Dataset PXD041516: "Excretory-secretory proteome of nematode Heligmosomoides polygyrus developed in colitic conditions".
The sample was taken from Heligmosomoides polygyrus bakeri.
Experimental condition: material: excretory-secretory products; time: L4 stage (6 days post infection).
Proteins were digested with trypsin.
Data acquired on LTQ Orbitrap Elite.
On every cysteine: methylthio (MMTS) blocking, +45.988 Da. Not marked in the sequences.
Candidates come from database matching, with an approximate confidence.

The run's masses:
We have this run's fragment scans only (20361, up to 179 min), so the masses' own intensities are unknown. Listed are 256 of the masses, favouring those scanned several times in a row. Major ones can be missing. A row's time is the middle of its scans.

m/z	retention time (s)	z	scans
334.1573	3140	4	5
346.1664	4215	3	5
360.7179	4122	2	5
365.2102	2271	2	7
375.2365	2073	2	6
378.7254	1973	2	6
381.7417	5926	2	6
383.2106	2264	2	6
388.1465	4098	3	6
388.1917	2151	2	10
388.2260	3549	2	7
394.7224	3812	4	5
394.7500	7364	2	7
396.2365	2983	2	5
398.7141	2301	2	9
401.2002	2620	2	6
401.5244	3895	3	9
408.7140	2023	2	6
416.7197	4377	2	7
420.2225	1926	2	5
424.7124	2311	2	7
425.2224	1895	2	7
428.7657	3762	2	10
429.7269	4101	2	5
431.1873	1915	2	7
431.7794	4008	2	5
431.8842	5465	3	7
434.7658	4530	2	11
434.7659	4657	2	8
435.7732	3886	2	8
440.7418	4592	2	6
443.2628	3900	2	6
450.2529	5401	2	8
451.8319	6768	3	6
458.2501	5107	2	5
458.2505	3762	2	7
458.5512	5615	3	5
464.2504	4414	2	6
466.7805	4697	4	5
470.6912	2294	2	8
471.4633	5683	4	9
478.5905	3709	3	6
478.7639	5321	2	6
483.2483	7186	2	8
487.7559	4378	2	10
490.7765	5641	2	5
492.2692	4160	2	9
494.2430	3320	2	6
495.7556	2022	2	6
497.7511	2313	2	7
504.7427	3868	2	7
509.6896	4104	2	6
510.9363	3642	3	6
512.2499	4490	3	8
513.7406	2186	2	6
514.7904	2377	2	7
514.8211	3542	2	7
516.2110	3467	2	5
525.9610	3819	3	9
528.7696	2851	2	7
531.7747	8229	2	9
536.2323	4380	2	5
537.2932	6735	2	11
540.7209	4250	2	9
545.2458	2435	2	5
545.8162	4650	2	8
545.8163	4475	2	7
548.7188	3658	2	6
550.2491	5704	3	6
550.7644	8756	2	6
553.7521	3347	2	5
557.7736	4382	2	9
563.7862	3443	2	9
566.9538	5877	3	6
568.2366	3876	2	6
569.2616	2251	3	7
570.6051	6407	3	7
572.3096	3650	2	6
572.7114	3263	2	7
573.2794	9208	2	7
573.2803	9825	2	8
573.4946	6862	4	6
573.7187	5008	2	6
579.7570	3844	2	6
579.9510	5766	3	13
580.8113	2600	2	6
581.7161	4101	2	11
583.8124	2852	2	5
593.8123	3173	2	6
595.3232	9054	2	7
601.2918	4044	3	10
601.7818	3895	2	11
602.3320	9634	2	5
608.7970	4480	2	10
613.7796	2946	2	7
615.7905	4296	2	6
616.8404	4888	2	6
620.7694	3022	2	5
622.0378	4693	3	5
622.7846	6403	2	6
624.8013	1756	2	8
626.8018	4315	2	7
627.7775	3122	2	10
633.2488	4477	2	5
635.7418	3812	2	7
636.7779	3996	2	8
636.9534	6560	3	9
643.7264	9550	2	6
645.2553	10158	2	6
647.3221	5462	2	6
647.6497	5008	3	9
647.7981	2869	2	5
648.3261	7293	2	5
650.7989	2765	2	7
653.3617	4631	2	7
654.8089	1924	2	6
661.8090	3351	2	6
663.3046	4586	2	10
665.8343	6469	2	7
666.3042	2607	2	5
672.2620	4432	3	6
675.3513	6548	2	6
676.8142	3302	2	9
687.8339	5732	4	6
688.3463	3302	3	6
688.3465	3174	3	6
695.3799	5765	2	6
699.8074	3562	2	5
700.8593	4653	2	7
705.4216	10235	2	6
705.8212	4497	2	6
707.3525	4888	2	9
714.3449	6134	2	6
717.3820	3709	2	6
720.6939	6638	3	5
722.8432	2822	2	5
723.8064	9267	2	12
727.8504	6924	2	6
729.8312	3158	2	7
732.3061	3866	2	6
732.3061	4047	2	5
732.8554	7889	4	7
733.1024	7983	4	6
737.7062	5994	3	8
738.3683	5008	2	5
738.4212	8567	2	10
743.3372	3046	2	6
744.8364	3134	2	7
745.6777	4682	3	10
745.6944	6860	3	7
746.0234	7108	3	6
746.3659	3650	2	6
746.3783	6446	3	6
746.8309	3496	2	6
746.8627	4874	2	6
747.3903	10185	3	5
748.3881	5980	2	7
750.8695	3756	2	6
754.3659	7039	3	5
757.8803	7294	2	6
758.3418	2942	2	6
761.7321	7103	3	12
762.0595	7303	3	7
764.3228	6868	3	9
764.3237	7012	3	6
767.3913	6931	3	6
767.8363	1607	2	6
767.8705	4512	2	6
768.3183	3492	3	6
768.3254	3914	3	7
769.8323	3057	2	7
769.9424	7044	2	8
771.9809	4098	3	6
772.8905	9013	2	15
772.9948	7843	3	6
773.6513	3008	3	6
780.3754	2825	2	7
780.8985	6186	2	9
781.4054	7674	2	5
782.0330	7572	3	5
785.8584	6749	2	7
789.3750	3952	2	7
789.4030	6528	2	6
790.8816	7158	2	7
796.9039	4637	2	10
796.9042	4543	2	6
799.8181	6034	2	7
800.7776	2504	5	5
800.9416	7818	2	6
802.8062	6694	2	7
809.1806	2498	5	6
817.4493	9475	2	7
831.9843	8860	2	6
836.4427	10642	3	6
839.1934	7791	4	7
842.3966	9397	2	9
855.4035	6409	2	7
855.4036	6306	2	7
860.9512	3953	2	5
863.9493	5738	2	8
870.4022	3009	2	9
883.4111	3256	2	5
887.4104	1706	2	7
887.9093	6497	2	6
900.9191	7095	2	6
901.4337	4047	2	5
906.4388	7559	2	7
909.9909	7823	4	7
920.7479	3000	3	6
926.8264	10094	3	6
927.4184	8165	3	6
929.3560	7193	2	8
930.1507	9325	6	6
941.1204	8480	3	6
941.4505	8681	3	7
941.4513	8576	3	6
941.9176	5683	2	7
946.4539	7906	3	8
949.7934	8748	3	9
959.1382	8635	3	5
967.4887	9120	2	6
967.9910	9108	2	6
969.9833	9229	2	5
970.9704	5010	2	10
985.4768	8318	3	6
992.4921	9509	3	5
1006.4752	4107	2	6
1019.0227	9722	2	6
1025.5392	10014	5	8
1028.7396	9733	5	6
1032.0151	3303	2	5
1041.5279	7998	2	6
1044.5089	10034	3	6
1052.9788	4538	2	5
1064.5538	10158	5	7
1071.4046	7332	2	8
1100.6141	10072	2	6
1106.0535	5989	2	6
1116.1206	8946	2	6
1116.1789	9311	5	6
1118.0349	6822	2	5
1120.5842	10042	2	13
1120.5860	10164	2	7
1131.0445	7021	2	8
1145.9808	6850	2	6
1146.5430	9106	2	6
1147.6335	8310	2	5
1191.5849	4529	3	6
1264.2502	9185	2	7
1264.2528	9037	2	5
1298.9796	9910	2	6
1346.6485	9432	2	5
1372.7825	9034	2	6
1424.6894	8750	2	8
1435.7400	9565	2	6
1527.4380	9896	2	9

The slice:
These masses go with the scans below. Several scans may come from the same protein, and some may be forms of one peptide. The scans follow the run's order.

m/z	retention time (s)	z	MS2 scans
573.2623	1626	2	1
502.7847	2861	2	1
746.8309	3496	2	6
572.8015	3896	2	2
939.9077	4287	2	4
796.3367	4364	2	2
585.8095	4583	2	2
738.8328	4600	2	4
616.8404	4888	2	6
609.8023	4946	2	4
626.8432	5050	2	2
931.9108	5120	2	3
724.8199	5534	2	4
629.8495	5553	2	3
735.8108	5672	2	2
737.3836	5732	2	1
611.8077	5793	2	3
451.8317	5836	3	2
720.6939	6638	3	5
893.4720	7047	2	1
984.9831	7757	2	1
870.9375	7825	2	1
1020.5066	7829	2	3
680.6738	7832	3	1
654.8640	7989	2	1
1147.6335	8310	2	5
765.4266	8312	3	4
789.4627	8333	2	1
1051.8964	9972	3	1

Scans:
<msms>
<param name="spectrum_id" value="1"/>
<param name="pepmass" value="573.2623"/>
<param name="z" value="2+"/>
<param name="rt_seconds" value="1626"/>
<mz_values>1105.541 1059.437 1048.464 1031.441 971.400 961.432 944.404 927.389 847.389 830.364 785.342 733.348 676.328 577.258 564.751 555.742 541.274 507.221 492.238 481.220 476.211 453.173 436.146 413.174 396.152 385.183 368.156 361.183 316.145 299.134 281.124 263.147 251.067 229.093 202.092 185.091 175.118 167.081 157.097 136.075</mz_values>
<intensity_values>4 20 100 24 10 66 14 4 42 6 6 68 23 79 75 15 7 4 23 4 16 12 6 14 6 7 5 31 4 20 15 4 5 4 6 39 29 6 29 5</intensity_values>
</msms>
Proposed sequence: PSNNGVTDADR (confidence 0.99)
From: Venom allergen/ancylostoma secreted protein-like 1 isoform 3 (G4XWW5)
Ions assigned:
* 157.10 = a2
* 167.08 = b2-H2O
* 175.12 = y1
* 185.09 = b2
* 229.09 = NN internal
* 281.12 = b3-H2O
* 299.13 = b3
* 361.18 = y3
* 385.18 = a4
* 396.15 = b4-NH3
* 413.17 = b4
* 453.17 = b5-NH3
* 476.21 = y4
* 481.22 = y9++
* 564.75 = precursor-NH3++
* 577.26 = y5
* 676.33 = y6
* 733.35 = y7
* 785.34 = b8
* 830.36 = y8-NH3
* 847.39 = y8
* 944.40 = y9-NH3
* 961.43 = y9
* 971.40 = b10
* 1031.44 = y10-NH3
* 1048.46 = y10

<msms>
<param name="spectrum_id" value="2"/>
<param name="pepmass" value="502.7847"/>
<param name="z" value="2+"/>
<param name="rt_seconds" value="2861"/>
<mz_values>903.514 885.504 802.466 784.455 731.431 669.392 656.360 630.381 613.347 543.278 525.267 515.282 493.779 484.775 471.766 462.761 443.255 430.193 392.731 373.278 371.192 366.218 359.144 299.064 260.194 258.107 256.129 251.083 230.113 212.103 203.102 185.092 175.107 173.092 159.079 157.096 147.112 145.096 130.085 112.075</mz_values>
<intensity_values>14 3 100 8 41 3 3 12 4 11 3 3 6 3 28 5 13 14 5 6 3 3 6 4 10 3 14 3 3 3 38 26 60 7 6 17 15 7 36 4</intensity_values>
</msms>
Proposed sequence: TTATQEIIK (confidence 0.99)
From: Venom allergen/ancylostoma secreted protein-like 1 isoform 3 (G4XWW5)
Ions assigned:
* 130.09 = y1-NH3
* 145.10 = TA-CO internal
* 147.11 = y1
* 173.09 = TA internal
* 175.11 = a2
* 185.09 = b2-H2O
* 203.10 = b2
* 212.10 = TQ-H2O internal
* 230.11 = TQ internal
* 256.13 = b3-H2O
* 258.11 = QE internal
* 260.19 = y2
* 366.22 = y6++
* 371.19 = QEI internal
* 373.28 = y3
* 392.73 = y7-H2O++
* 430.19 = ATQE internal
* 443.26 = y8-H2O++
* 493.78 = precursor-H2O++
* 630.38 = y5
* 731.43 = y6
* 784.46 = y7-H2O
* 802.47 = y7
* 885.50 = y8-H2O
* 903.51 = y8

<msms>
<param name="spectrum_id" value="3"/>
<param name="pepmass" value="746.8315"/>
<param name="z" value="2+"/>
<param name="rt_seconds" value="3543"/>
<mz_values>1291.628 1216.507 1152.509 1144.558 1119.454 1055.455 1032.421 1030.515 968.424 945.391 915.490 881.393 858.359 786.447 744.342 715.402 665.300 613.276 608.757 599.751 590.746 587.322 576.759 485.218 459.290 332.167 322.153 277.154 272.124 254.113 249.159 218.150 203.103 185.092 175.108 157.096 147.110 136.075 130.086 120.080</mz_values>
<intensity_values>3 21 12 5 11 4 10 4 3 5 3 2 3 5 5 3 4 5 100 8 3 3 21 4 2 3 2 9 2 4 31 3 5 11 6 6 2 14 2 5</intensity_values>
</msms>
Proposed sequence: YLPSSSNMQYM[Oxidation]R (confidence 0.99)
From: Venom allergen/ancylostoma secreted protein-like 1 isoform 3 (G4XWW5)
Ions assigned:
* 136.08 = Imm-Y
* 157.10 = PS-CO internal
* 185.09 = PS internal
* 249.16 = a2
* 254.11 = PSS-H2O internal
* 272.12 = PSS internal
* 277.15 = b2
* 322.15 = y2
* 485.22 = y3
* 576.76 = y10-CH4SO++
* 599.75 = y10-H2O++
* 608.76 = y10++
* 613.28 = y4
* 665.30 = y11++
* 858.36 = y6
* 881.39 = y7-CH4SO
* 945.39 = y7
* 968.42 = y8-CH4SO
* 1032.42 = y8
* 1055.46 = y9-CH4SO
* 1119.45 = y9
* 1152.51 = y10-CH4SO
* 1216.51 = y10

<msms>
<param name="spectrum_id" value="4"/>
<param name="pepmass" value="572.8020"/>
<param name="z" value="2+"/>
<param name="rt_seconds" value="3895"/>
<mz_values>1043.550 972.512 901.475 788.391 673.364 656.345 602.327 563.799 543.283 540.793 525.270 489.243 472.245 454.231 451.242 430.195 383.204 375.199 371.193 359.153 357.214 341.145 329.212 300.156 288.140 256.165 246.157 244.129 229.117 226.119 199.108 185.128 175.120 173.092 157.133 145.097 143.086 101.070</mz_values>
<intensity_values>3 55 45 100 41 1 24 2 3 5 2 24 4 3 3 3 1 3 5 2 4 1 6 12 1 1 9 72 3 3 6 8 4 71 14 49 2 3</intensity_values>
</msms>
Proposed sequence: TAALDAINEAR (confidence 0.99)
From: a variant or close relative of Venom allergen/ancylostoma secreted protein-like 1 isoform 3 (G4XWW5)
Ions assigned:
* 145.10 = a2
* 157.13 = AL-CO internal
* 173.09 = b2
* 175.12 = y1
* 185.13 = AL internal
* 226.12 = b3-H2O
* 229.12 = LD internal
* 244.13 = b3
* 246.16 = y2
* 256.17 = AAL internal
* 300.16 = ALD internal
* 357.21 = b4
* 371.19 = AALD internal
* 375.20 = y3
* 451.24 = y8++
* 454.23 = b5-H2O
* 472.25 = b5
* 489.24 = y4
* 525.27 = b6-H2O
* 543.28 = b6
* 563.80 = precursor-H2O++
* 602.33 = y5
* 673.36 = y6
* 788.39 = y7
* 901.48 = y8
* 972.51 = y9
* 1043.55 = y10

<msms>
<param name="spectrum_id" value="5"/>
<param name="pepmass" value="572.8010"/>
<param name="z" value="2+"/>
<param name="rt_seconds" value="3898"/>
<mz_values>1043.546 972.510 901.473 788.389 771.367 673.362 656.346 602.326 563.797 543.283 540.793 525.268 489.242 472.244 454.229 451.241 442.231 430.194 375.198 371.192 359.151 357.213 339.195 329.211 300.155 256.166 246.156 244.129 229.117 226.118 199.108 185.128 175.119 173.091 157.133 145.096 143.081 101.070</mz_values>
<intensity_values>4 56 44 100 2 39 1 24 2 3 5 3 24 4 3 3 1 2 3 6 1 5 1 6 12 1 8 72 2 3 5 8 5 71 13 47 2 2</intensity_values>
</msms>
The same precursor as scan 4 and at about the same time. Recurring here: scan 4's y4, y5, y6, y7, y8, y8++, y9 and y10.
Proposed sequence: TAALDAINEAR (confidence 0.99)
From: a variant or close relative of Venom allergen/ancylostoma secreted protein-like 1 isoform 3 (G4XWW5)
Ions assigned:
* 143.08 = AA internal
* 145.10 = a2
* 157.13 = AL-CO internal
* 173.09 = b2
* 175.12 = y1
* 185.13 = AL internal
* 226.12 = b3-H2O
* 229.12 = LD internal
* 244.13 = b3
* 246.16 = y2
* 256.17 = AAL internal
* 300.16 = ALD internal
* 357.21 = b4
* 371.19 = AALD internal
* 375.20 = y3
* 442.23 = y8-H2O++
* 451.24 = y8++
* 454.23 = b5-H2O
* 472.24 = b5
* 489.24 = y4
* 525.27 = b6-H2O
* 543.28 = b6
* 563.80 = precursor-H2O++
* 602.33 = y5
* 673.36 = y6
* 771.37 = y7-NH3
* 788.39 = y7
* 901.47 = y8
* 972.51 = y9
* 1043.55 = y10

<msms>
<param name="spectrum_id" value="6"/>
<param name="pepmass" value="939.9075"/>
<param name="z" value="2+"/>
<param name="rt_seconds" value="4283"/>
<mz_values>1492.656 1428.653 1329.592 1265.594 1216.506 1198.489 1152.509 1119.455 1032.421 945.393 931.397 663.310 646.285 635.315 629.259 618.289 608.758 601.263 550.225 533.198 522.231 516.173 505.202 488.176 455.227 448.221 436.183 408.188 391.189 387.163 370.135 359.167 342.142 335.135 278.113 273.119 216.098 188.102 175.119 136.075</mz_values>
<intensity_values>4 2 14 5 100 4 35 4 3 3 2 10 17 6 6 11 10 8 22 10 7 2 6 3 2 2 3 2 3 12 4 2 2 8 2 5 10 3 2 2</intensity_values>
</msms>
Compared with scan 3, the neutral mass is about 386.15 Da heavier. The peaks in common include scan 3's y7, y8, y9, y10 and y10++. Shifted by that mass: that scan's b2 to 663.31 (b6 here).
Proposed sequence: NTGNYLPSSSNM[Oxidation]QYMR (confidence 0.50) or NTGNYLPSSSNMQYM[Oxidation]R (confidence 0.45)
From: Venom allergen/ancylostoma secreted protein-like 1 isoform 3 (G4XWW5)
Ions assigned, assuming the first:
* 136.08 = Imm-Y
* 175.12 = y1
* 188.10 = a2
* 216.10 = b2
* 273.12 = b3
* 278.11 = NY internal
* 335.14 = GNY internal
* 359.17 = a4
* 370.14 = b4-NH3
* 387.16 = b4
* 436.18 = TGNY internal
* 448.22 = GNYL internal
* 522.23 = a5
* 533.20 = b5-NH3
* 550.23 = b5
* 608.76 = y10++
* 635.32 = a6
* 646.29 = b6-NH3
* 663.31 = b6
* 931.40 = precursor-NH3++
* 945.39 = y7
* 1032.42 = y8
* 1119.46 = y9
* 1152.51 = y10-CH4SO
* 1198.49 = y10-H2O
* 1216.51 = y10
* 1265.59 = y11-CH4SO
* 1329.59 = y11
* 1428.65 = y12-CH4SO
* 1492.66 = y12

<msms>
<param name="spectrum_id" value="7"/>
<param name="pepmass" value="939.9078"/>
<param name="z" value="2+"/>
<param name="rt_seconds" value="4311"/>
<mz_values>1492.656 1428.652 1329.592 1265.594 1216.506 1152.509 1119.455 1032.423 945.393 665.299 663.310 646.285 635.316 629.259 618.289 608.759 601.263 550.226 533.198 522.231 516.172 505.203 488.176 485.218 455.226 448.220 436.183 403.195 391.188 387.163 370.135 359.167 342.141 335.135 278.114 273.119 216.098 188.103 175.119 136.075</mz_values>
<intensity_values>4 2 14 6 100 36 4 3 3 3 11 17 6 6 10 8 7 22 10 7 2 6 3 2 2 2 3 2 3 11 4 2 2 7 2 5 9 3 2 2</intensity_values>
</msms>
Against scan 3, this peptide measures about 386.15 Da heavier. The peaks in common include that scan's y3, y7, y8, y9, y10, y10++ and y11++. Moved by the same mass: that scan's b2 to 663.31 (b6 here).
Proposed sequence: NTGNYLPSSSNMQYM[Oxidation]R (confidence 0.95) or NTGNYLPSSSNM[Oxidation]QYMR (confidence 0.05)
From: Venom allergen/ancylostoma secreted protein-like 1 isoform 3 (G4XWW5)
Ions assigned, assuming the first:
* 136.08 = Imm-Y
* 175.12 = y1
* 188.10 = a2
* 216.10 = b2
* 273.12 = b3
* 278.11 = NY internal
* 335.14 = GNY internal
* 359.17 = a4
* 370.14 = b4-NH3
* 387.16 = b4
* 436.18 = TGNY internal
* 448.22 = GNYL internal
* 485.22 = y3
* 522.23 = a5
* 533.20 = b5-NH3
* 550.23 = b5
* 608.76 = y10++
* 635.32 = a6
* 646.29 = b6-NH3
* 663.31 = b6
* 665.30 = y11++
* 945.39 = y7
* 1032.42 = y8
* 1119.46 = y9
* 1152.51 = y10-CH4SO
* 1216.51 = y10
* 1265.59 = y11-CH4SO
* 1329.59 = y11
* 1428.65 = y12-CH4SO
* 1492.66 = y12

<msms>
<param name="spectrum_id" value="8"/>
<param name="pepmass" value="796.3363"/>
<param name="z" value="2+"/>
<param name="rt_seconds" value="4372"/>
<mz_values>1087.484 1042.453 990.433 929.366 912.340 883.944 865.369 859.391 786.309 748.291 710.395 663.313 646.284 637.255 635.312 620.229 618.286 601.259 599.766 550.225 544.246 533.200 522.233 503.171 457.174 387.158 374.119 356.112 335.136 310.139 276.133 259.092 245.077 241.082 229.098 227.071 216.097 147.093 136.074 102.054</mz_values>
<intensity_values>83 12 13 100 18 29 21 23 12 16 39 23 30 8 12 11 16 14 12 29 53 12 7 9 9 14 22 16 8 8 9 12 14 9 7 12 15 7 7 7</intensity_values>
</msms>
Against scan 7, the neutral mass is about 287.14 Da lighter. Recurring here: scan 7's b2, b4, b5 and b6. Moved by the same mass: that scan's y10 to 929.37 (y8 here), y11 to 1042.45 (y9 here).
Proposed sequence: NTGNYLPSSSNM[Oxidation]QY (confidence 0.90)
From: Venom allergen/ancylostoma secreted protein-like 1 isoform 3 (G4XWW5)
Ions assigned:
* 136.07 = Imm-Y
* 216.10 = b2
* 310.14 = y2
* 335.14 = GNY internal
* 387.16 = b4
* 457.17 = y3
* 522.23 = a5
* 533.20 = b5-NH3
* 550.23 = b5
* 635.31 = a6
* 646.28 = b6-NH3
* 663.31 = b6
* 865.37 = y8-CH4SO
* 912.34 = y8-NH3
* 929.37 = y8
* 1042.45 = y9

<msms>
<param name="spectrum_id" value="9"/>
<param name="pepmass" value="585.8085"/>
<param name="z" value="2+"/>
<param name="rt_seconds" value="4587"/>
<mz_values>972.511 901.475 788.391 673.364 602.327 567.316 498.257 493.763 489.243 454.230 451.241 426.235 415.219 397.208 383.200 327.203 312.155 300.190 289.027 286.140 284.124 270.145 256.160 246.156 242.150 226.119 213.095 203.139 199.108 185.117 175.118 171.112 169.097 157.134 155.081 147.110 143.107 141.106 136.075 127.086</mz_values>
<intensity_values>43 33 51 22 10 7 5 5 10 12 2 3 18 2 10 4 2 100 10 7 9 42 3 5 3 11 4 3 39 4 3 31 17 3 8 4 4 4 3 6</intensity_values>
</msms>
Compared with scan 4, this peptide measures about 26.01 Da heavier. Recurring here: scan 4's y2, y4, y5, y6, y7, y8, y8++ and y9. Shifted by that mass: scan 4's b2 to 199.11, b3 to 270.15, b5 to 498.26.
Proposed sequence: [Delta:H(2)C(2)]-TAALDAINEAR (confidence 0.80)
From: a variant or close relative of Venom allergen/ancylostoma secreted protein-like 1 isoform 3 (G4XWW5), if the peptide is right
Ions assigned:
* 171.11 = a2
* 175.12 = y1
* 199.11 = b2
* 242.15 = a3
* 246.16 = y2
* 270.15 = b3
* 451.24 = y8++
* 489.24 = y4
* 498.26 = b5
* 602.33 = y5
* 673.36 = y6
* 788.39 = y7
* 901.48 = y8
* 972.51 = y9

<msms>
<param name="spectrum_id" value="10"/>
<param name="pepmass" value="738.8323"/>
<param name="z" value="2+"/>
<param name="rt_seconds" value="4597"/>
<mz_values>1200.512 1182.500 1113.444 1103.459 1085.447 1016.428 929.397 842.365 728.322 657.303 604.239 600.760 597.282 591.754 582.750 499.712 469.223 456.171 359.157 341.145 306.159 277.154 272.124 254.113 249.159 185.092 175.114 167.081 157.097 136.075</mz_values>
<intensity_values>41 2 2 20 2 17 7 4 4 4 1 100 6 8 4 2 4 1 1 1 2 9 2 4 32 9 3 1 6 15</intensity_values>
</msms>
Against scan 3, the neutral mass is about 16.00 Da lighter. Recurring here: scan 3's b2. Moved by the same mass: scan 3's y2 to 306.16, y3 to 469.22, y4 to 597.28, y6 to 842.37, y7 to 929.40.
Proposed sequence: YLPSSSNMQYMR (confidence 0.99)
From: Venom allergen/ancylostoma secreted protein-like 1 isoform 3 (G4XWW5)
Ions assigned:
* 136.08 = Imm-Y
* 157.10 = PS-CO internal
* 167.08 = PS-H2O internal
* 185.09 = PS internal
* 249.16 = a2
* 254.11 = PSS-H2O internal
* 272.12 = PSS internal
* 277.15 = b2
* 306.16 = y2
* 359.16 = PSSS internal
* 469.22 = y3
* 499.71 = y8-H2O++
* 591.75 = y10-H2O++
* 597.28 = y4
* 600.76 = y10++
* 604.24 = PSSSNM internal
* 657.30 = y11++
* 728.32 = y5
* 842.37 = y6
* 929.40 = y7
* 1016.43 = y8
* 1085.45 = y9-H2O
* 1103.46 = y9
* 1182.50 = y10-H2O
* 1200.51 = y10

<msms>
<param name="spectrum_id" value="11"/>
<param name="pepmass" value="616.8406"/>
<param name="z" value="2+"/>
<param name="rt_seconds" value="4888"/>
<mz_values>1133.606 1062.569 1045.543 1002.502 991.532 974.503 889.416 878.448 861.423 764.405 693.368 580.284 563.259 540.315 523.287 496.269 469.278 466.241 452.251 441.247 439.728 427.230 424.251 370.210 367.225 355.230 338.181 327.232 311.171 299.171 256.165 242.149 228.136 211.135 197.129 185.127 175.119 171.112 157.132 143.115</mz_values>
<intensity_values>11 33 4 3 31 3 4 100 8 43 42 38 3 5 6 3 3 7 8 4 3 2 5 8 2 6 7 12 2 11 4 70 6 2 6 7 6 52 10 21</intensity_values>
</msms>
Proposed sequence: VAALNAINQYR (confidence 0.99)
From: Venom allergen/ancylostoma secreted protein-like 1 isoform 3 (G4XWW5)
Ions assigned:
* 157.13 = AL-CO internal
* 171.11 = b2
* 175.12 = y1
* 185.13 = AL internal
* 228.14 = LN internal
* 242.15 = b3
* 256.17 = AAL internal
* 299.17 = ALN internal
* 338.18 = y2
* 370.21 = AALN internal
* 427.23 = AINQ internal
* 439.73 = y7++
* 452.25 = b5-NH3
* 466.24 = y3
* 469.28 = b5
* 496.27 = y8++
* 523.29 = b6-NH3
* 540.32 = b6
* 563.26 = y4-NH3
* 580.28 = y4
* 693.37 = y5
* 764.41 = y6
* 861.42 = y7-NH3
* 878.45 = y7
* 974.50 = y8-NH3
* 991.53 = y8
* 1045.54 = y9-NH3
* 1062.57 = y9
* 1133.61 = y10

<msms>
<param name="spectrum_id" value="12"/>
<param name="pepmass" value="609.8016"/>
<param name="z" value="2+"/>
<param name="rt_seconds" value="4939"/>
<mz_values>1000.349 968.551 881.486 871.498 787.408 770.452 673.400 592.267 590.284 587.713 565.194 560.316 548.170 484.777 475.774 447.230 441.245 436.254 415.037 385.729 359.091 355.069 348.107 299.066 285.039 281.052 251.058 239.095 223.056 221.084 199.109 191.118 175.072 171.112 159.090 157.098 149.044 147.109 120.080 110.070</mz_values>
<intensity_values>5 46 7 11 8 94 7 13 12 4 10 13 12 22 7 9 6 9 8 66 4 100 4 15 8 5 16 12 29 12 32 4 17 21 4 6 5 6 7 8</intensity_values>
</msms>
Proposed sequence: TCPTPLIQSGR (confidence 0.99)
From: Venom allergen/ancylostoma secreted protein-like 1 isoform 3 (G4XWW5)
Ions assigned:
* 171.11 = PT-CO internal
* 199.11 = PT internal
* 223.06 = a2
* 348.11 = b3
* 385.73 = y7++
* 436.25 = y8++
* 447.23 = y4
* 475.77 = y9-H2O++
* 484.78 = y9++
* 560.32 = y5
* 673.40 = y6
* 770.45 = y7
* 871.50 = y8
* 968.55 = y9

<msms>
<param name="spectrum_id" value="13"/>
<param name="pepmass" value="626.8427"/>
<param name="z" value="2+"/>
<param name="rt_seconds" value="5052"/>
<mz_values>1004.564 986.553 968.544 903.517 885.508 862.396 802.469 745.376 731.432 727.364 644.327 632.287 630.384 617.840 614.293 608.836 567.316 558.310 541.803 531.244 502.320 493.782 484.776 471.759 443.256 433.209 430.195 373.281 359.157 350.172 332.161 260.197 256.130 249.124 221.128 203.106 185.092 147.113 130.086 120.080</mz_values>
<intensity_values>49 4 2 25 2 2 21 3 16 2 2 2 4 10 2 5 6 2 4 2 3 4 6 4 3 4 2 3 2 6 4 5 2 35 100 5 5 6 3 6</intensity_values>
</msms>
Compared with scan 2, the neutral mass is about 248.12 Da heavier. Recurring here: that scan's y1, y2, y3, y5, y6, y7 and y8.
Proposed sequence: TFTTATQEIIK (confidence 0.99)
From: Venom allergen/ancylostoma secreted protein-like 1 isoform 3 (G4XWW5)
Ions assigned:
* 120.08 = Imm-F
* 130.09 = y1-NH3
* 147.11 = y1
* 221.13 = a2
* 249.12 = b2
* 260.20 = y2
* 332.16 = b3-H2O
* 350.17 = b3
* 359.16 = TQE internal
* 373.28 = y3
* 430.20 = ATQE internal
* 433.21 = b4-H2O
* 443.26 = y8-H2O++
* 493.78 = y9-H2O++
* 502.32 = y4
* 567.32 = y10-H2O++
* 617.84 = precursor-H2O++
* 630.38 = y5
* 731.43 = y6
* 802.47 = y7
* 862.40 = b8-H2O
* 885.51 = y8-H2O
* 903.52 = y8
* 986.55 = y9-H2O
* 1004.56 = y9

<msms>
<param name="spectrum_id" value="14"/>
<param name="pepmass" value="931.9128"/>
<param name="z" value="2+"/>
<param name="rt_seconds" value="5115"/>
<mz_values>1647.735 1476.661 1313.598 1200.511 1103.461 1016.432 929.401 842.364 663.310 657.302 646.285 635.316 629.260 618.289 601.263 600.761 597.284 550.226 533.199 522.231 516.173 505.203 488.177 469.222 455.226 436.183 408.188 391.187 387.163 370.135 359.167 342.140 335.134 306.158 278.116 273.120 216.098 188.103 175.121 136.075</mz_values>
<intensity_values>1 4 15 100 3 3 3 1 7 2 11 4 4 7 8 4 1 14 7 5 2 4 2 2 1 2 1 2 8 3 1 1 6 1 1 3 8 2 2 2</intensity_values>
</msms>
Relative to scan 7, this peptide measures about 15.99 Da lighter. Recurring here: scan 7's b2, b3, b4, b5, b6 and y1. Moved by the same mass: that scan's y3 to 469.22, y7 to 929.40, y8 to 1016.43, y9 to 1103.46, y10 to 1200.51.
Proposed sequence: NTGNYLPSSSNMQYMR (confidence 0.99)
From: Venom allergen/ancylostoma secreted protein-like 1 isoform 3 (G4XWW5)
Ions assigned:
* 136.08 = Imm-Y
* 175.12 = y1
* 188.10 = a2
* 216.10 = b2
* 273.12 = b3
* 278.12 = NY internal
* 306.16 = y2
* 335.13 = GNY internal
* 359.17 = a4
* 370.14 = b4-NH3
* 387.16 = b4
* 436.18 = TGNY internal
* 469.22 = y3
* 522.23 = a5
* 533.20 = b5-NH3
* 550.23 = b5
* 597.28 = y4
* 600.76 = y10++
* 635.32 = a6
* 646.29 = b6-NH3
* 657.30 = y11++
* 663.31 = b6
* 842.36 = y6
* 929.40 = y7
* 1016.43 = y8
* 1103.46 = y9
* 1200.51 = y10
* 1313.60 = y11
* 1476.66 = y12
* 1647.74 = y14

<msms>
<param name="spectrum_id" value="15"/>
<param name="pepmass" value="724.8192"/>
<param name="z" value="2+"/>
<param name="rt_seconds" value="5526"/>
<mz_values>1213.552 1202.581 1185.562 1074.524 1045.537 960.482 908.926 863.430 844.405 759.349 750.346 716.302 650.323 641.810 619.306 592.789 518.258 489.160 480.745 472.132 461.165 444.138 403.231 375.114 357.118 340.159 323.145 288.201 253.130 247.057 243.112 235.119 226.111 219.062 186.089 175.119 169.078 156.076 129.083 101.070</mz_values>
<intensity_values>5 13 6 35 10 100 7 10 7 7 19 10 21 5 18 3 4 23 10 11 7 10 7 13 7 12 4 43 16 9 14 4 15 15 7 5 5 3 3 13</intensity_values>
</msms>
Proposed sequence: CPQNPLMTDDLR (confidence 0.65) or CPQNPLMTDDIR (confidence 0.30)
From: Venom allergen/ancylostoma secreted protein-like 1 isoform 3 (G4XWW5)
Ions assigned, assuming the first:
* 101.07 = Imm-Q
* 175.12 = y1
* 219.06 = a2
* 247.06 = b2
* 288.20 = y2
* 340.16 = PQN internal
* 375.11 = b3
* 403.23 = y3
* 461.17 = a4
* 472.13 = b4-NH3
* 480.75 = y8++
* 489.16 = b4
* 518.26 = y4
* 592.79 = y10-H2O++
* 619.31 = y5
* 641.81 = y11-NH3++
* 650.32 = y11++
* 716.30 = precursor-NH3++
* 750.35 = y6
* 863.43 = y7
* 960.48 = y8
* 1074.52 = y9
* 1185.56 = y10-NH3
* 1202.58 = y10

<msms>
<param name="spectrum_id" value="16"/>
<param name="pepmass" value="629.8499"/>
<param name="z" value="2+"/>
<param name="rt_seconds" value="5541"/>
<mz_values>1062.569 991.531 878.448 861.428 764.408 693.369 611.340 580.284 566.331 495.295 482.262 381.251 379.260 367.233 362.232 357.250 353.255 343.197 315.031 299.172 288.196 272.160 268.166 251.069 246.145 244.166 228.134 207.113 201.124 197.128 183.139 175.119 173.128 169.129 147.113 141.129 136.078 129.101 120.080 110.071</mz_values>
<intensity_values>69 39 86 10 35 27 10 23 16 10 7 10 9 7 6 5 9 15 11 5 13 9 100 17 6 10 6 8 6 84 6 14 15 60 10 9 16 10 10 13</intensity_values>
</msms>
Compared with scan 11, the neutral mass is about 26.02 Da heavier. The peaks in common include that scan's y1, y4, y5, y6, y7, y8 and y9. Shifted by that mass: scan 11's b2 to 197.13, b3 to 268.17, b5 to 495.30, b6 to 566.33.
Proposed sequence: [Delta:H(2)C(2)]-VAALNAINQYR (confidence 0.85)
From: Venom allergen/ancylostoma secreted protein-like 1 isoform 3 (G4XWW5)
Ions assigned:
* 136.08 = Imm-Y
* 175.12 = y1
* 197.13 = b2
* 228.13 = LN internal
* 268.17 = b3
* 299.17 = ALN internal
* 353.26 = a4
* 381.25 = b4
* 495.30 = b5
* 566.33 = b6
* 580.28 = y4
* 693.37 = y5
* 764.41 = y6
* 861.43 = y7-NH3
* 878.45 = y7
* 991.53 = y8
* 1062.57 = y9

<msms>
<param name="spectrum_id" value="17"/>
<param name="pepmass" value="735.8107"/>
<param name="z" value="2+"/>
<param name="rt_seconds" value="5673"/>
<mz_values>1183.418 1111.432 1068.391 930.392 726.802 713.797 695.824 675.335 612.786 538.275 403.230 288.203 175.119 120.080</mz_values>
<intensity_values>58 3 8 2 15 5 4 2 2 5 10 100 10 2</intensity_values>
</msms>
Proposed sequence: CPQNPLMTDDLR plus a sodium ion in place of a proton (+21.982 Da), site not determined (confidence 0.20) or CPQNPLMTDDIR and a sodium ion in place of a proton (+21.982 Da), position not fixed by the fragments (confidence 0.20)
From: Venom allergen/ancylostoma secreted protein-like 1 isoform 3 (G4XWW5), if the peptide is right
Ions assigned, assuming the first:
* 175.12 = y1
* 288.20 = y2
* 403.23 = y3
* 612.79 = y10++
* 726.80 = precursor-H2O++
* 1068.39 = b9
* 1183.42 = b10

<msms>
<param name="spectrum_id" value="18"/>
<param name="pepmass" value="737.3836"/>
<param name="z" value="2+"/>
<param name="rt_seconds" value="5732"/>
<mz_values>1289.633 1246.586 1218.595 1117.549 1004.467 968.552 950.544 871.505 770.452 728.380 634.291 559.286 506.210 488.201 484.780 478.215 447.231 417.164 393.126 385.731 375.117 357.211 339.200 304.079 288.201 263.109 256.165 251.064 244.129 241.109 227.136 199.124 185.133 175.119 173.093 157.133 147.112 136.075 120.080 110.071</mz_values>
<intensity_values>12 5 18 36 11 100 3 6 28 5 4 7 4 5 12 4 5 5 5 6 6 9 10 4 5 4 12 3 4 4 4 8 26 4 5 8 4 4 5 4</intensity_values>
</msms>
Relative to scan 12, the neutral mass is about 255.16 Da heavier. Shared peaks include scan 12's y4, y7, y7++, y8, y9 and y9++.
Proposed sequence: IAATCPTPLIQSGR (confidence 0.99)
From: Venom allergen/ancylostoma secreted protein-like 1 isoform 3 (G4XWW5)
Ions assigned:
* 157.13 = a2
* 173.09 = AT internal
* 175.12 = y1
* 244.13 = AAT internal
* 256.17 = b3
* 339.20 = b4-H2O
* 357.21 = b4
* 385.73 = y7++
* 393.13 = AATC internal
* 447.23 = y4
* 478.22 = a5
* 484.78 = y9++
* 488.20 = b5-H2O
* 506.21 = b5
* 728.38 = precursor-H2O++
* 770.45 = y7
* 871.51 = y8
* 950.54 = y9-H2O
* 968.55 = y9
* 1117.55 = y10
* 1218.60 = y11
* 1289.63 = y12

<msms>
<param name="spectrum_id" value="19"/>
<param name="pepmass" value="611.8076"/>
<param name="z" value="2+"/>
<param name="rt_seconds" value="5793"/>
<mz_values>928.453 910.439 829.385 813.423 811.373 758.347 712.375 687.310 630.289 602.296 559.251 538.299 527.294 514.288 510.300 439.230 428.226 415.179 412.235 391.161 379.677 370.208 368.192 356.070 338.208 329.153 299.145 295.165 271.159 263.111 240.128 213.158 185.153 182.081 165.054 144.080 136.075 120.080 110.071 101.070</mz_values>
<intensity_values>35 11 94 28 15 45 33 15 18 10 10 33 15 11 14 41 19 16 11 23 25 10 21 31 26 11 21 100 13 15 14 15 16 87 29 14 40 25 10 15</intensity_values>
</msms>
Proposed sequence: FDQPAAGAAVLY (confidence 0.99)
From: Venom allergen/ancylostoma secreted protein-like 1 isoform 3 (G4XWW5)
Ions assigned:
* 101.07 = Imm-Q
* 120.08 = Imm-F
* 136.08 = Imm-Y
* 182.08 = y1
* 295.17 = y2
* 368.19 = QPAA internal
* 391.16 = b3
* 439.23 = PAAGAA internal
* 559.25 = b5
* 602.30 = a6
* 630.29 = b6
* 687.31 = b7
* 758.35 = b8
* 811.37 = b9-H2O
* 829.39 = b9
* 910.44 = b10-H2O
* 928.45 = b10

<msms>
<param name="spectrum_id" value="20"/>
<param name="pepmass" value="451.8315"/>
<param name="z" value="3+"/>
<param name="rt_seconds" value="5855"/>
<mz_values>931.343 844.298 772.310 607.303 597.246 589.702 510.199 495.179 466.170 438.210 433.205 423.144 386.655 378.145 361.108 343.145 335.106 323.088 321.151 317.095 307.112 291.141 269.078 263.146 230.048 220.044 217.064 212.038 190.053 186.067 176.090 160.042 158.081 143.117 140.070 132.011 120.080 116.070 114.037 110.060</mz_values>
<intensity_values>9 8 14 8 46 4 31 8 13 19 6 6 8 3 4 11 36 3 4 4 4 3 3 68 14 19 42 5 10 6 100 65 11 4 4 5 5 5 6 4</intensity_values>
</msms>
Proposed sequence: no confident match

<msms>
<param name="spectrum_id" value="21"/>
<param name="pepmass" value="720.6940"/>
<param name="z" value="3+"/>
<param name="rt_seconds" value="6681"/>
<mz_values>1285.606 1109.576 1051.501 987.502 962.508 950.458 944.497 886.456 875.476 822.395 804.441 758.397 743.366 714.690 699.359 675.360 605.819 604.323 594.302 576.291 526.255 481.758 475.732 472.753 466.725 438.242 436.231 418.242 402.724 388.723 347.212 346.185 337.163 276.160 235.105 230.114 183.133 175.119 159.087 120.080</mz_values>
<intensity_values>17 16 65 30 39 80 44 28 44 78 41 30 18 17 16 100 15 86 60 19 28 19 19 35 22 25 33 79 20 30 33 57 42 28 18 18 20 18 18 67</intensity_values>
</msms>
Proposed sequence: AQHVGTPIASFTQM[Oxidation]AWAATR (confidence 0.99)
From: Venom allergen/ancylostoma secreted protein-like 1 isoform 3 (G4XWW5)
Ions assigned:
* 120.08 = Imm-F
* 175.12 = y1
* 230.11 = TQ internal
* 337.16 = b3
* 346.19 = b7++
* 402.72 = b8++
* 418.24 = y4
* 436.23 = b4
* 438.24 = b9++
* 466.73 = y8-H2O++
* 472.75 = b10-H2O++
* 475.73 = y8++
* 481.76 = b10++
* 526.26 = y9++
* 576.29 = b6-H2O
* 594.30 = b6
* 604.32 = y5
* 605.82 = b12++
* 675.36 = y6
* 699.36 = precursor-CH4SO+++
* 714.69 = precursor-H2O+++
* 743.37 = b14++
* 758.40 = y7-CH4SO
* 804.44 = b8
* 822.40 = y7
* 875.48 = b9
* 886.46 = y8-CH4SO
* 944.50 = b10-H2O
* 950.46 = y8
* 962.51 = b10
* 987.50 = y9-CH4SO
* 1051.50 = y9
* 1109.58 = b11
* 1285.61 = y11

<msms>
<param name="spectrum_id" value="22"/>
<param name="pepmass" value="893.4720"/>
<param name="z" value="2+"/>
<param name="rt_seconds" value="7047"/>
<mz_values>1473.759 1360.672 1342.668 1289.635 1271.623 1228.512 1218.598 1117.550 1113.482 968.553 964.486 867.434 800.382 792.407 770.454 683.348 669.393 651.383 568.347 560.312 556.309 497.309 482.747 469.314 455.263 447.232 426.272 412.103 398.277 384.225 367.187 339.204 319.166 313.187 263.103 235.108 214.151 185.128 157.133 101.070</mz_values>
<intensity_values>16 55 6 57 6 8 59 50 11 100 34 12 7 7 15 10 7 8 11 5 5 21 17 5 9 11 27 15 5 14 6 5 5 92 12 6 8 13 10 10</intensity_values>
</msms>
Against scan 18, the neutral mass is about 312.18 Da heavier. Shared peaks include scan 18's y4, y7, y9, y10, y11 and y12. Shifted by that mass: that scan's b3 to 568.35 (b6 here), b4 to 669.39 (b7 here).
Proposed sequence: AIQIAATCPTPLIQSGR (confidence 0.99)
From: Venom allergen/ancylostoma secreted protein-like 1 isoform 3 (G4XWW5)
Ions assigned:
* 101.07 = Imm-Q
* 157.13 = a2
* 185.13 = b2
* 313.19 = b3
* 384.23 = QIAA internal
* 398.28 = a4
* 426.27 = b4
* 447.23 = y4
* 469.31 = a5
* 497.31 = b5
* 560.31 = y5
* 568.35 = b6
* 651.38 = b7-H2O
* 669.39 = b7
* 770.45 = y7
* 792.41 = y15-H2O++
* 800.38 = b8-H2O
* 968.55 = y9
* 1117.55 = y10
* 1218.60 = y11
* 1271.62 = y12-H2O
* 1289.64 = y12
* 1342.67 = y13-H2O
* 1360.67 = y13
* 1473.76 = y14

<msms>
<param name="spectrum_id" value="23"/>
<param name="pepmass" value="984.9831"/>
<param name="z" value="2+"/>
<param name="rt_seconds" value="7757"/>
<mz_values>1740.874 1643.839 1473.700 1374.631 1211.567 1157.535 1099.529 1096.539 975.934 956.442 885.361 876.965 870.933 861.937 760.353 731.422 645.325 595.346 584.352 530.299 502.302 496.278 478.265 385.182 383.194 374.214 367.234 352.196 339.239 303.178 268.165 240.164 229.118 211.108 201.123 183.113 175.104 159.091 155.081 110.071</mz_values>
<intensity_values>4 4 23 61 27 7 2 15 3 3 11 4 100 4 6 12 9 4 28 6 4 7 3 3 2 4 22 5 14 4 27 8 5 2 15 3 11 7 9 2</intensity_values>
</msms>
Proposed sequence: EVPGLVYDDSYFPLAQR (confidence 0.90)
From: TFIIIC_sub6 domain-containing protein (HPBE_LOCUS10155, A0A183FQV5)
Ions assigned:
* 155.08 = PG internal
* 201.12 = a2
* 211.11 = b2-H2O
* 229.12 = b2
* 268.17 = PGL internal
* 303.18 = y2
* 367.23 = VPGL internal
* 374.21 = y3
* 383.19 = b4
* 478.27 = b5-H2O
* 496.28 = b5
* 530.30 = PGLVY internal
* 584.35 = y5
* 595.35 = b6
* 645.33 = PGLVYD internal
* 731.42 = y6
* 861.94 = y15-H2O++
* 870.93 = y15++
* 1096.54 = y9
* 1211.57 = y10
* 1374.63 = y11
* 1473.70 = y12
* 1740.87 = y15

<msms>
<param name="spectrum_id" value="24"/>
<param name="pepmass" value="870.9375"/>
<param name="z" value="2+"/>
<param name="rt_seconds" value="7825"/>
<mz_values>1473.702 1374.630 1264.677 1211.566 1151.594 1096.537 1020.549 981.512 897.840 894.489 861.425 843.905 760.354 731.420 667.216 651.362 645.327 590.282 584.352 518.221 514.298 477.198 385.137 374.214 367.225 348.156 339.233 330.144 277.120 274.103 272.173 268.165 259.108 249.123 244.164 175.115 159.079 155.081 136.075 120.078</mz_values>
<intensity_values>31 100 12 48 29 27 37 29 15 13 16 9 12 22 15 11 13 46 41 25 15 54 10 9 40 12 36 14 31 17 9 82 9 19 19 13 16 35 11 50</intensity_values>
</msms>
Compared with scan 23, the neutral mass is about 228.09 Da lighter. Recurring here: scan 23's y3, y5, y6, y9, y10, y11 and y12.
Proposed sequence: PGLVYDDSYFPLAQR (confidence 0.99)
From: TFIIIC_sub6 domain-containing protein (HPBE_LOCUS10155, A0A183FQV5)
Ions assigned:
* 120.08 = Imm-F
* 136.08 = Imm-Y
* 155.08 = b2
* 268.17 = b3
* 374.21 = y3
* 584.35 = y5
* 645.33 = b6
* 731.42 = y6
* 760.35 = b7
* 894.49 = y7
* 981.51 = y8
* 1096.54 = y9
* 1211.57 = y10
* 1374.63 = y11
* 1473.70 = y12

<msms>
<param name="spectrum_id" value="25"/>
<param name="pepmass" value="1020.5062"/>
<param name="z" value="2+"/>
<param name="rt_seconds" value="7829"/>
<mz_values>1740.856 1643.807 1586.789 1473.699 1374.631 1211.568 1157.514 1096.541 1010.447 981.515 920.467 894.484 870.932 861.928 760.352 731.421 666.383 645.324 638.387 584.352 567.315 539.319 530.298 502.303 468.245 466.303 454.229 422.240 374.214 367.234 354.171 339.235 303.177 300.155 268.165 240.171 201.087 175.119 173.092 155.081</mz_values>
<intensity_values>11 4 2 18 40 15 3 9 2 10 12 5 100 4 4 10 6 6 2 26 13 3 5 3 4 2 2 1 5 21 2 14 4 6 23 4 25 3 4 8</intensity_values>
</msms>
Relative to scan 23, the neutral mass is about 71.05 Da heavier. Recurring here: scan 23's y5, y6, y9, y10, y11, y12, y15 and y15++. Moved by the same mass: that scan's b4 to 454.23 (b5 here), b5 to 567.32 (b6 here), b6 to 666.38 (b7 here).
Proposed sequence: AEVPGLVYDDSYFPLAQR (confidence 0.99)
From: TFIIIC_sub6 domain-containing protein (HPBE_LOCUS10155, A0A183FQV5)
Ions assigned:
* 155.08 = PG internal
* 173.09 = a2
* 175.12 = y1
* 201.09 = b2
* 268.17 = PGL internal
* 300.16 = b3
* 303.18 = y2
* 367.23 = VPGL internal
* 374.21 = y3
* 454.23 = b5
* 530.30 = PGLVY internal
* 539.32 = a6
* 567.32 = b6
* 584.35 = y5
* 638.39 = a7
* 645.32 = PGLVYD internal
* 666.38 = b7
* 731.42 = y6
* 861.93 = y15-H2O++
* 870.93 = y15++
* 894.48 = y7
* 920.47 = y16++
* 981.52 = y8
* 1096.54 = y9
* 1211.57 = y10
* 1374.63 = y11
* 1473.70 = y12
* 1586.79 = y13
* 1643.81 = y14
* 1740.86 = y15

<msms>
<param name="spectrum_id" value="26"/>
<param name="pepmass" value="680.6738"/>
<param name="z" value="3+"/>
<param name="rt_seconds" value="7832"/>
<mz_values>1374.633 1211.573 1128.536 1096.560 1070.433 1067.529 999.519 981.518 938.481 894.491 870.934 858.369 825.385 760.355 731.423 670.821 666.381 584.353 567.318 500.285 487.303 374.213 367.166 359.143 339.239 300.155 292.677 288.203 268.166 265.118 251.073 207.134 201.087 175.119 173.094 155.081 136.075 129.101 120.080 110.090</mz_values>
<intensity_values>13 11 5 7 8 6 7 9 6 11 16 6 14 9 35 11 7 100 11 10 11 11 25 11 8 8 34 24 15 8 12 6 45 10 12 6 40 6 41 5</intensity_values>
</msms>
Same neutral mass as scan 25, in a different charge state and at about the same time. The peaks in common include that scan's y5, y6, y7, y8, y9, y10, y11 and y15++.
Proposed sequence: AEVPGLVYDDSYFPLAQR (confidence 0.99)
From: TFIIIC_sub6 domain-containing protein (HPBE_LOCUS10155, A0A183FQV5)
Ions assigned:
* 120.08 = Imm-F
* 136.08 = Imm-Y
* 155.08 = PG internal
* 173.09 = a2
* 175.12 = y1
* 201.09 = b2
* 268.17 = PGL internal
* 292.68 = y5++
* 300.16 = b3
* 374.21 = y3
* 487.30 = y4
* 567.32 = b6
* 584.35 = y5
* 666.38 = b7
* 731.42 = y6
* 870.93 = y15++
* 894.49 = y7
* 981.52 = y8
* 1096.56 = y9
* 1128.54 = b11-H2O
* 1211.57 = y10
* 1374.63 = y11

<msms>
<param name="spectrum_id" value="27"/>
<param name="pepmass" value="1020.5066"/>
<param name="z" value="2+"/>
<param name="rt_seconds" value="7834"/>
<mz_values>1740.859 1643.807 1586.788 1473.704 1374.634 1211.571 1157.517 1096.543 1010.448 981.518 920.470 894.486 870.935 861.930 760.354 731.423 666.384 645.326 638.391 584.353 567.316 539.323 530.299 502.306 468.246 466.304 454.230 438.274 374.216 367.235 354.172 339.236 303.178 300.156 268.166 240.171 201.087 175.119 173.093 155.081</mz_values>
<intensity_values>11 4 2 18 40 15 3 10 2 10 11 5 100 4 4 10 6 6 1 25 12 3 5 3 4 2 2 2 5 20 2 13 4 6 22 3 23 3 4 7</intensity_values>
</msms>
Same precursor as scan 25 and at about the same time. Shared peaks include scan 25's y10, y11, y12, y13, y14, y15, y15++ and y16++.
Proposed sequence: AEVPGLVYDDSYFPLAQR (confidence 0.99)
From: TFIIIC_sub6 domain-containing protein (HPBE_LOCUS10155, A0A183FQV5)
Ions assigned:
* 155.08 = PG internal
* 173.09 = a2
* 175.12 = y1
* 201.09 = b2
* 268.17 = PGL internal
* 300.16 = b3
* 303.18 = y2
* 367.24 = VPGL internal
* 374.22 = y3
* 454.23 = b5
* 530.30 = PGLVY internal
* 539.32 = a6
* 567.32 = b6
* 584.35 = y5
* 638.39 = a7
* 645.33 = PGLVYD internal
* 666.38 = b7
* 731.42 = y6
* 861.93 = y15-H2O++
* 870.94 = y15++
* 894.49 = y7
* 920.47 = y16++
* 981.52 = y8
* 1096.54 = y9
* 1211.57 = y10
* 1374.63 = y11
* 1473.70 = y12
* 1586.79 = y13
* 1643.81 = y14
* 1740.86 = y15

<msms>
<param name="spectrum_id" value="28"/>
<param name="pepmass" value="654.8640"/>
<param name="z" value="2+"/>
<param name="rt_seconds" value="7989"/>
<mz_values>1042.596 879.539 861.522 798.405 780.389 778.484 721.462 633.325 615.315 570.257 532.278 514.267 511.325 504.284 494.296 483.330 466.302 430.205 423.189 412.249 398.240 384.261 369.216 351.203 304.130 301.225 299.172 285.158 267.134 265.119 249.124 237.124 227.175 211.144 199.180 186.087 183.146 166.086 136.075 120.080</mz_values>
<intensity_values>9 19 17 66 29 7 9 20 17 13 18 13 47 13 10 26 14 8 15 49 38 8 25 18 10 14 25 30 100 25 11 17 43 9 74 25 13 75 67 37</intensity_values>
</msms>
Proposed sequence: LIGQVPIGTYTF (confidence 0.99)
From: Venom allergen/ancylostoma secreted protein-like 1 isoform 3 (G4XWW5)
Ions assigned:
* 120.08 = Imm-F
* 136.08 = Imm-Y
* 166.09 = y1
* 186.09 = GQ internal
* 199.18 = a2
* 211.14 = PI internal
* 227.18 = b2
* 237.12 = TY-CO internal
* 249.12 = y2-H2O
* 265.12 = TY internal
* 267.13 = y2
* 285.16 = GQV internal
* 299.17 = IGQ internal
* 369.22 = PIGT internal
* 398.24 = IGQV internal
* 423.19 = GTYT internal
* 483.33 = a5
* 494.30 = b5-NH3
* 511.33 = b5
* 532.28 = PIGTY internal
* 570.26 = y5-H2O
* 633.33 = PIGTYT internal
* 721.46 = b7
* 778.48 = b8
* 780.39 = y7-H2O
* 798.41 = y7
* 861.52 = b9-H2O
* 879.54 = b9
* 1042.60 = b10

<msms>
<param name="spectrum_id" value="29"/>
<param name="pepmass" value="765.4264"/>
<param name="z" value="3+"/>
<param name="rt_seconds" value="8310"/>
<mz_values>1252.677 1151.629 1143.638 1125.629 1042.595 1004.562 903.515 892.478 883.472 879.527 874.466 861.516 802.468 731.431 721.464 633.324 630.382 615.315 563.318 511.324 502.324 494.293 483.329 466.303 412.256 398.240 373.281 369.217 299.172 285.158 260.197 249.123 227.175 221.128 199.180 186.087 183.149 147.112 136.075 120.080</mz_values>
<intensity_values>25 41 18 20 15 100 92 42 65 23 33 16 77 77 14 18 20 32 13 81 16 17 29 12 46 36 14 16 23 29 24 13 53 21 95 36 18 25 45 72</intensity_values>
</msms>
Against scan 28, this peptide measures about 985.54 Da heavier. Shared peaks include that scan's b2, b5, b7, b9 and b10. Shifted by that mass: scan 28's y1 to 1151.63 (y10 here), y2 to 1252.68 (y11 here).
Proposed sequence: LIGQVPIGTYTFTTATQEIIK (confidence 0.99)
From: Venom allergen/ancylostoma secreted protein-like 1 isoform 3 (G4XWW5)
Ions assigned:
* 120.08 = Imm-F
* 136.08 = Imm-Y
* 147.11 = y1
* 186.09 = GQ internal
* 199.18 = a2
* 221.13 = TF-CO internal
* 227.18 = b2
* 249.12 = TF internal
* 260.20 = y2
* 285.16 = GQV internal
* 299.17 = IGQ internal
* 373.28 = y3
* 398.24 = IGQV internal
* 412.26 = b4
* 483.33 = a5
* 494.29 = b5-NH3
* 502.32 = y4
* 511.32 = b5
* 630.38 = y5
* 633.32 = PIGTYT internal
* 721.46 = b7
* 731.43 = y6
* 802.47 = y7
* 861.52 = b9-H2O
* 879.53 = b9
* 883.47 = y16-H2O++
* 892.48 = y16++
* 903.52 = y8
* 1004.56 = y9
* 1042.60 = b10
* 1125.63 = b11-H2O
* 1143.64 = b11
* 1151.63 = y10
* 1252.68 = y11

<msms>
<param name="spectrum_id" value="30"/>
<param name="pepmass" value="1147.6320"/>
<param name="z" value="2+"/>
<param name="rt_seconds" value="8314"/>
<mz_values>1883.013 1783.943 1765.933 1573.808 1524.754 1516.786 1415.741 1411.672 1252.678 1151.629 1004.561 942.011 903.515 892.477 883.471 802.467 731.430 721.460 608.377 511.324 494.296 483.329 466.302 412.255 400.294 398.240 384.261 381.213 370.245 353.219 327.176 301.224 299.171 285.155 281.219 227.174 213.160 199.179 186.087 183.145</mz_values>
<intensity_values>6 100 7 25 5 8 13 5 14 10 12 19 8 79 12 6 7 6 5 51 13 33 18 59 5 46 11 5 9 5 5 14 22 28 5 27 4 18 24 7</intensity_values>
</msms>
Same neutral mass as scan 29, in a different charge state and at about the same time. Recurring here: that scan's b7, y6, y7, y8, y9, y10, y11 and y16++.
Proposed sequence: LIGQVPIGTYTFTTATQEIIK (confidence 0.99)
From: Venom allergen/ancylostoma secreted protein-like 1 isoform 3 (G4XWW5)
Ions assigned:
* 186.09 = GQ internal
* 199.18 = a2
* 227.17 = b2
* 285.16 = GQV internal
* 299.17 = IGQ internal
* 384.26 = a4
* 398.24 = IGQV internal
* 412.26 = b4
* 483.33 = a5
* 494.30 = b5-NH3
* 511.32 = b5
* 608.38 = b6
* 721.46 = b7
* 731.43 = y6
* 802.47 = y7
* 883.47 = y16-H2O++
* 892.48 = y16++
* 903.52 = y8
* 942.01 = y17++
* 1004.56 = y9
* 1151.63 = y10
* 1252.68 = y11
* 1415.74 = y12
* 1516.79 = y13
* 1573.81 = y14
* 1765.93 = y16-H2O
* 1783.94 = y16
* 1883.01 = y17

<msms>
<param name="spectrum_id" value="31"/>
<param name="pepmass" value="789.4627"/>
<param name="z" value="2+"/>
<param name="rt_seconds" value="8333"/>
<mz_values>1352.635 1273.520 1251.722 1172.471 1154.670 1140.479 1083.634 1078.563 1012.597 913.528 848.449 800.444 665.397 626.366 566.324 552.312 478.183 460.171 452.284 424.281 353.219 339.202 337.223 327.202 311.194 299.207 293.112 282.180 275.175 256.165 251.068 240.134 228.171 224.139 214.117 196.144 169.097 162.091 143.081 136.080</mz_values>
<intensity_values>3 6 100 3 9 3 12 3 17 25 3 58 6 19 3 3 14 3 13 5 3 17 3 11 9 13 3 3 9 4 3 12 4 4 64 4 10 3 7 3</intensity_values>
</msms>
Proposed sequence: AAALPAAVLPLGNMIR (confidence 0.99)
From: Venom allergen/ancylostoma secreted protein-like 1 isoform 3 (G4XWW5)
Ions assigned:
* 143.08 = b2
* 169.10 = PA internal
* 214.12 = b3
* 240.13 = PAA internal
* 256.17 = AAL internal
* 282.18 = ALP internal
* 299.21 = a4
* 327.20 = b4
* 339.20 = PAAV internal
* 353.22 = AALP internal
* 452.28 = PAAVL internal
* 566.32 = b7
* 626.37 = y12++
* 665.40 = b8
* 800.44 = y7
* 913.53 = y8
* 1012.60 = y9
* 1083.63 = y10
* 1154.67 = y11
* 1251.72 = y12

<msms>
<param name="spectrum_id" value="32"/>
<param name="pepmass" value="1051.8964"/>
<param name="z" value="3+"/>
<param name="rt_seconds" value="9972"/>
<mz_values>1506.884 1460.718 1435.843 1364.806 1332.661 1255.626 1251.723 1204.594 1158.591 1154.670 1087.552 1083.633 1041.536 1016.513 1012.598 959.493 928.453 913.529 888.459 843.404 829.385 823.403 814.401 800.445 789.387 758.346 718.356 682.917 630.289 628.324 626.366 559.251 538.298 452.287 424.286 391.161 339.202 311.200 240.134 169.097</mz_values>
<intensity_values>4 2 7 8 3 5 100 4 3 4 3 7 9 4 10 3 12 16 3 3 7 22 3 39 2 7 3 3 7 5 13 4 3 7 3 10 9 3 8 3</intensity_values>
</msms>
Proposed sequence: FDQPAAGAAVLYQGANAAALPAAVLPLGNMIR with an M+2 precursor (confidence 0.99)
From: Venom allergen/ancylostoma secreted protein-like 1 isoform 3 (G4XWW5)
Ions assigned:
* 169.10 = PA internal
* 240.13 = PAA internal
* 339.20 = PAAV internal
* 391.16 = b3
* 452.29 = PAAVL internal
* 559.25 = b5
* 626.37 = y12++
* 630.29 = b6
* 758.35 = b8
* 800.45 = y7
* 829.39 = b9
* 913.53 = y8
* 928.45 = b10
* 1012.60 = y9
* 1041.54 = b11
* 1083.63 = y10
* 1154.67 = y11
* 1204.59 = b12
* 1251.72 = y12
* 1332.66 = b13
* 1364.81 = y13
* 1435.84 = y14
* 1460.72 = b15
* 1506.88 = y15

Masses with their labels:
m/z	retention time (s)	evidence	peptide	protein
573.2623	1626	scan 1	PSNNGVTDADR	Venom allergen/ancylostoma secreted protein-like 1 isoform 3 (G4XWW5)
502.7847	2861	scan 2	TTATQEIIK	Venom allergen/ancylostoma secreted protein-like 1 isoform 3 (G4XWW5)
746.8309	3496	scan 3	YLPSSSNMQYM[Oxidation]R	Venom allergen/ancylostoma secreted protein-like 1 isoform 3 (G4XWW5)
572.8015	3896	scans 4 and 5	TAALDAINEAR	a variant or close relative of Venom allergen/ancylostoma secreted protein-like 1 isoform 3 (G4XWW5)
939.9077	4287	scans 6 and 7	NTGNYLPSSSNMQYM[Oxidation]R (site uncertain)	Venom allergen/ancylostoma secreted protein-like 1 isoform 3 (G4XWW5)
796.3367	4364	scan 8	NTGNYLPSSSNM[Oxidation]QY	Venom allergen/ancylostoma secreted protein-like 1 isoform 3 (G4XWW5)
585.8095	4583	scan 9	[Delta:H(2)C(2)]-TAALDAINEAR (uncertain)	a variant or close relative of Venom allergen/ancylostoma secreted protein-like 1 isoform 3 (G4XWW5), if the peptide is right
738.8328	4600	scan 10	YLPSSSNMQYMR	Venom allergen/ancylostoma secreted protein-like 1 isoform 3 (G4XWW5)
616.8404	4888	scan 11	VAALNAINQYR	Venom allergen/ancylostoma secreted protein-like 1 isoform 3 (G4XWW5)
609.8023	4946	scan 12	TCPTPLIQSGR	Venom allergen/ancylostoma secreted protein-like 1 isoform 3 (G4XWW5)
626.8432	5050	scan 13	TFTTATQEIIK	Venom allergen/ancylostoma secreted protein-like 1 isoform 3 (G4XWW5)
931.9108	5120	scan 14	NTGNYLPSSSNMQYMR	Venom allergen/ancylostoma secreted protein-like 1 isoform 3 (G4XWW5)
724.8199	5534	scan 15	CPQNPLMTDDLR (I or L uncertain)	Venom allergen/ancylostoma secreted protein-like 1 isoform 3 (G4XWW5)
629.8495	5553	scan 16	[Delta:H(2)C(2)]-VAALNAINQYR	Venom allergen/ancylostoma secreted protein-like 1 isoform 3 (G4XWW5)
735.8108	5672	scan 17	CPQNPLMTDDLR and a sodium ion in place of a proton (+21.982 Da), position not fixed by the fragments (only a guess)	Venom allergen/ancylostoma secreted protein-like 1 isoform 3 (G4XWW5), if the peptide is right
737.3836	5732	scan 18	IAATCPTPLIQSGR	Venom allergen/ancylostoma secreted protein-like 1 isoform 3 (G4XWW5)
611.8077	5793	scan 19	FDQPAAGAAVLY	Venom allergen/ancylostoma secreted protein-like 1 isoform 3 (G4XWW5)
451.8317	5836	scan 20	not assigned	-
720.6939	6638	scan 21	AQHVGTPIASFTQM[Oxidation]AWAATR	Venom allergen/ancylostoma secreted protein-like 1 isoform 3 (G4XWW5)
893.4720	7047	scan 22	AIQIAATCPTPLIQSGR	Venom allergen/ancylostoma secreted protein-like 1 isoform 3 (G4XWW5)
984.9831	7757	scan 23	EVPGLVYDDSYFPLAQR	TFIIIC_sub6 domain-containing protein (A0A183FQV5)
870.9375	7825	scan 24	PGLVYDDSYFPLAQR	TFIIIC_sub6 domain-containing protein (A0A183FQV5)
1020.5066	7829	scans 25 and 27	AEVPGLVYDDSYFPLAQR	TFIIIC_sub6 domain-containing protein (A0A183FQV5)
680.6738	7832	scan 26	AEVPGLVYDDSYFPLAQR	TFIIIC_sub6 domain-containing protein (A0A183FQV5)
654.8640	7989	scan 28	LIGQVPIGTYTF	Venom allergen/ancylostoma secreted protein-like 1 isoform 3 (G4XWW5)
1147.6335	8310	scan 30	LIGQVPIGTYTFTTATQEIIK	Venom allergen/ancylostoma secreted protein-like 1 isoform 3 (G4XWW5)
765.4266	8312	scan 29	LIGQVPIGTYTFTTATQEIIK	Venom allergen/ancylostoma secreted protein-like 1 isoform 3 (G4XWW5)
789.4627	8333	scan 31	AAALPAAVLPLGNMIR	Venom allergen/ancylostoma secreted protein-like 1 isoform 3 (G4XWW5)
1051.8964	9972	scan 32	FDQPAAGAAVLYQGANAAALPAAVLPLGNMIR with an M+2 precursor	Venom allergen/ancylostoma secreted protein-like 1 isoform 3 (G4XWW5)

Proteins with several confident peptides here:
- Scans 1, 2, 3, 4, 5, 6, 7, 8, 10, 11, 12, 13, 14, 15, 16, 18, 19, 21, 22, 28, 29, 30, 31 and 32: 18 peptides of Venom allergen/ancylostoma secreted protein-like 1 isoform 3 (G4XWW5) or of its close relatives. Scans 9 and 17 may belong here too.
- Scans 23, 24, 25, 26 and 27: 3 peptides of TFIIIC_sub6 domain-containing protein (HPBE_LOCUS10155, A0A183FQV5). These scans cover residues 74-91 of its 228 residues.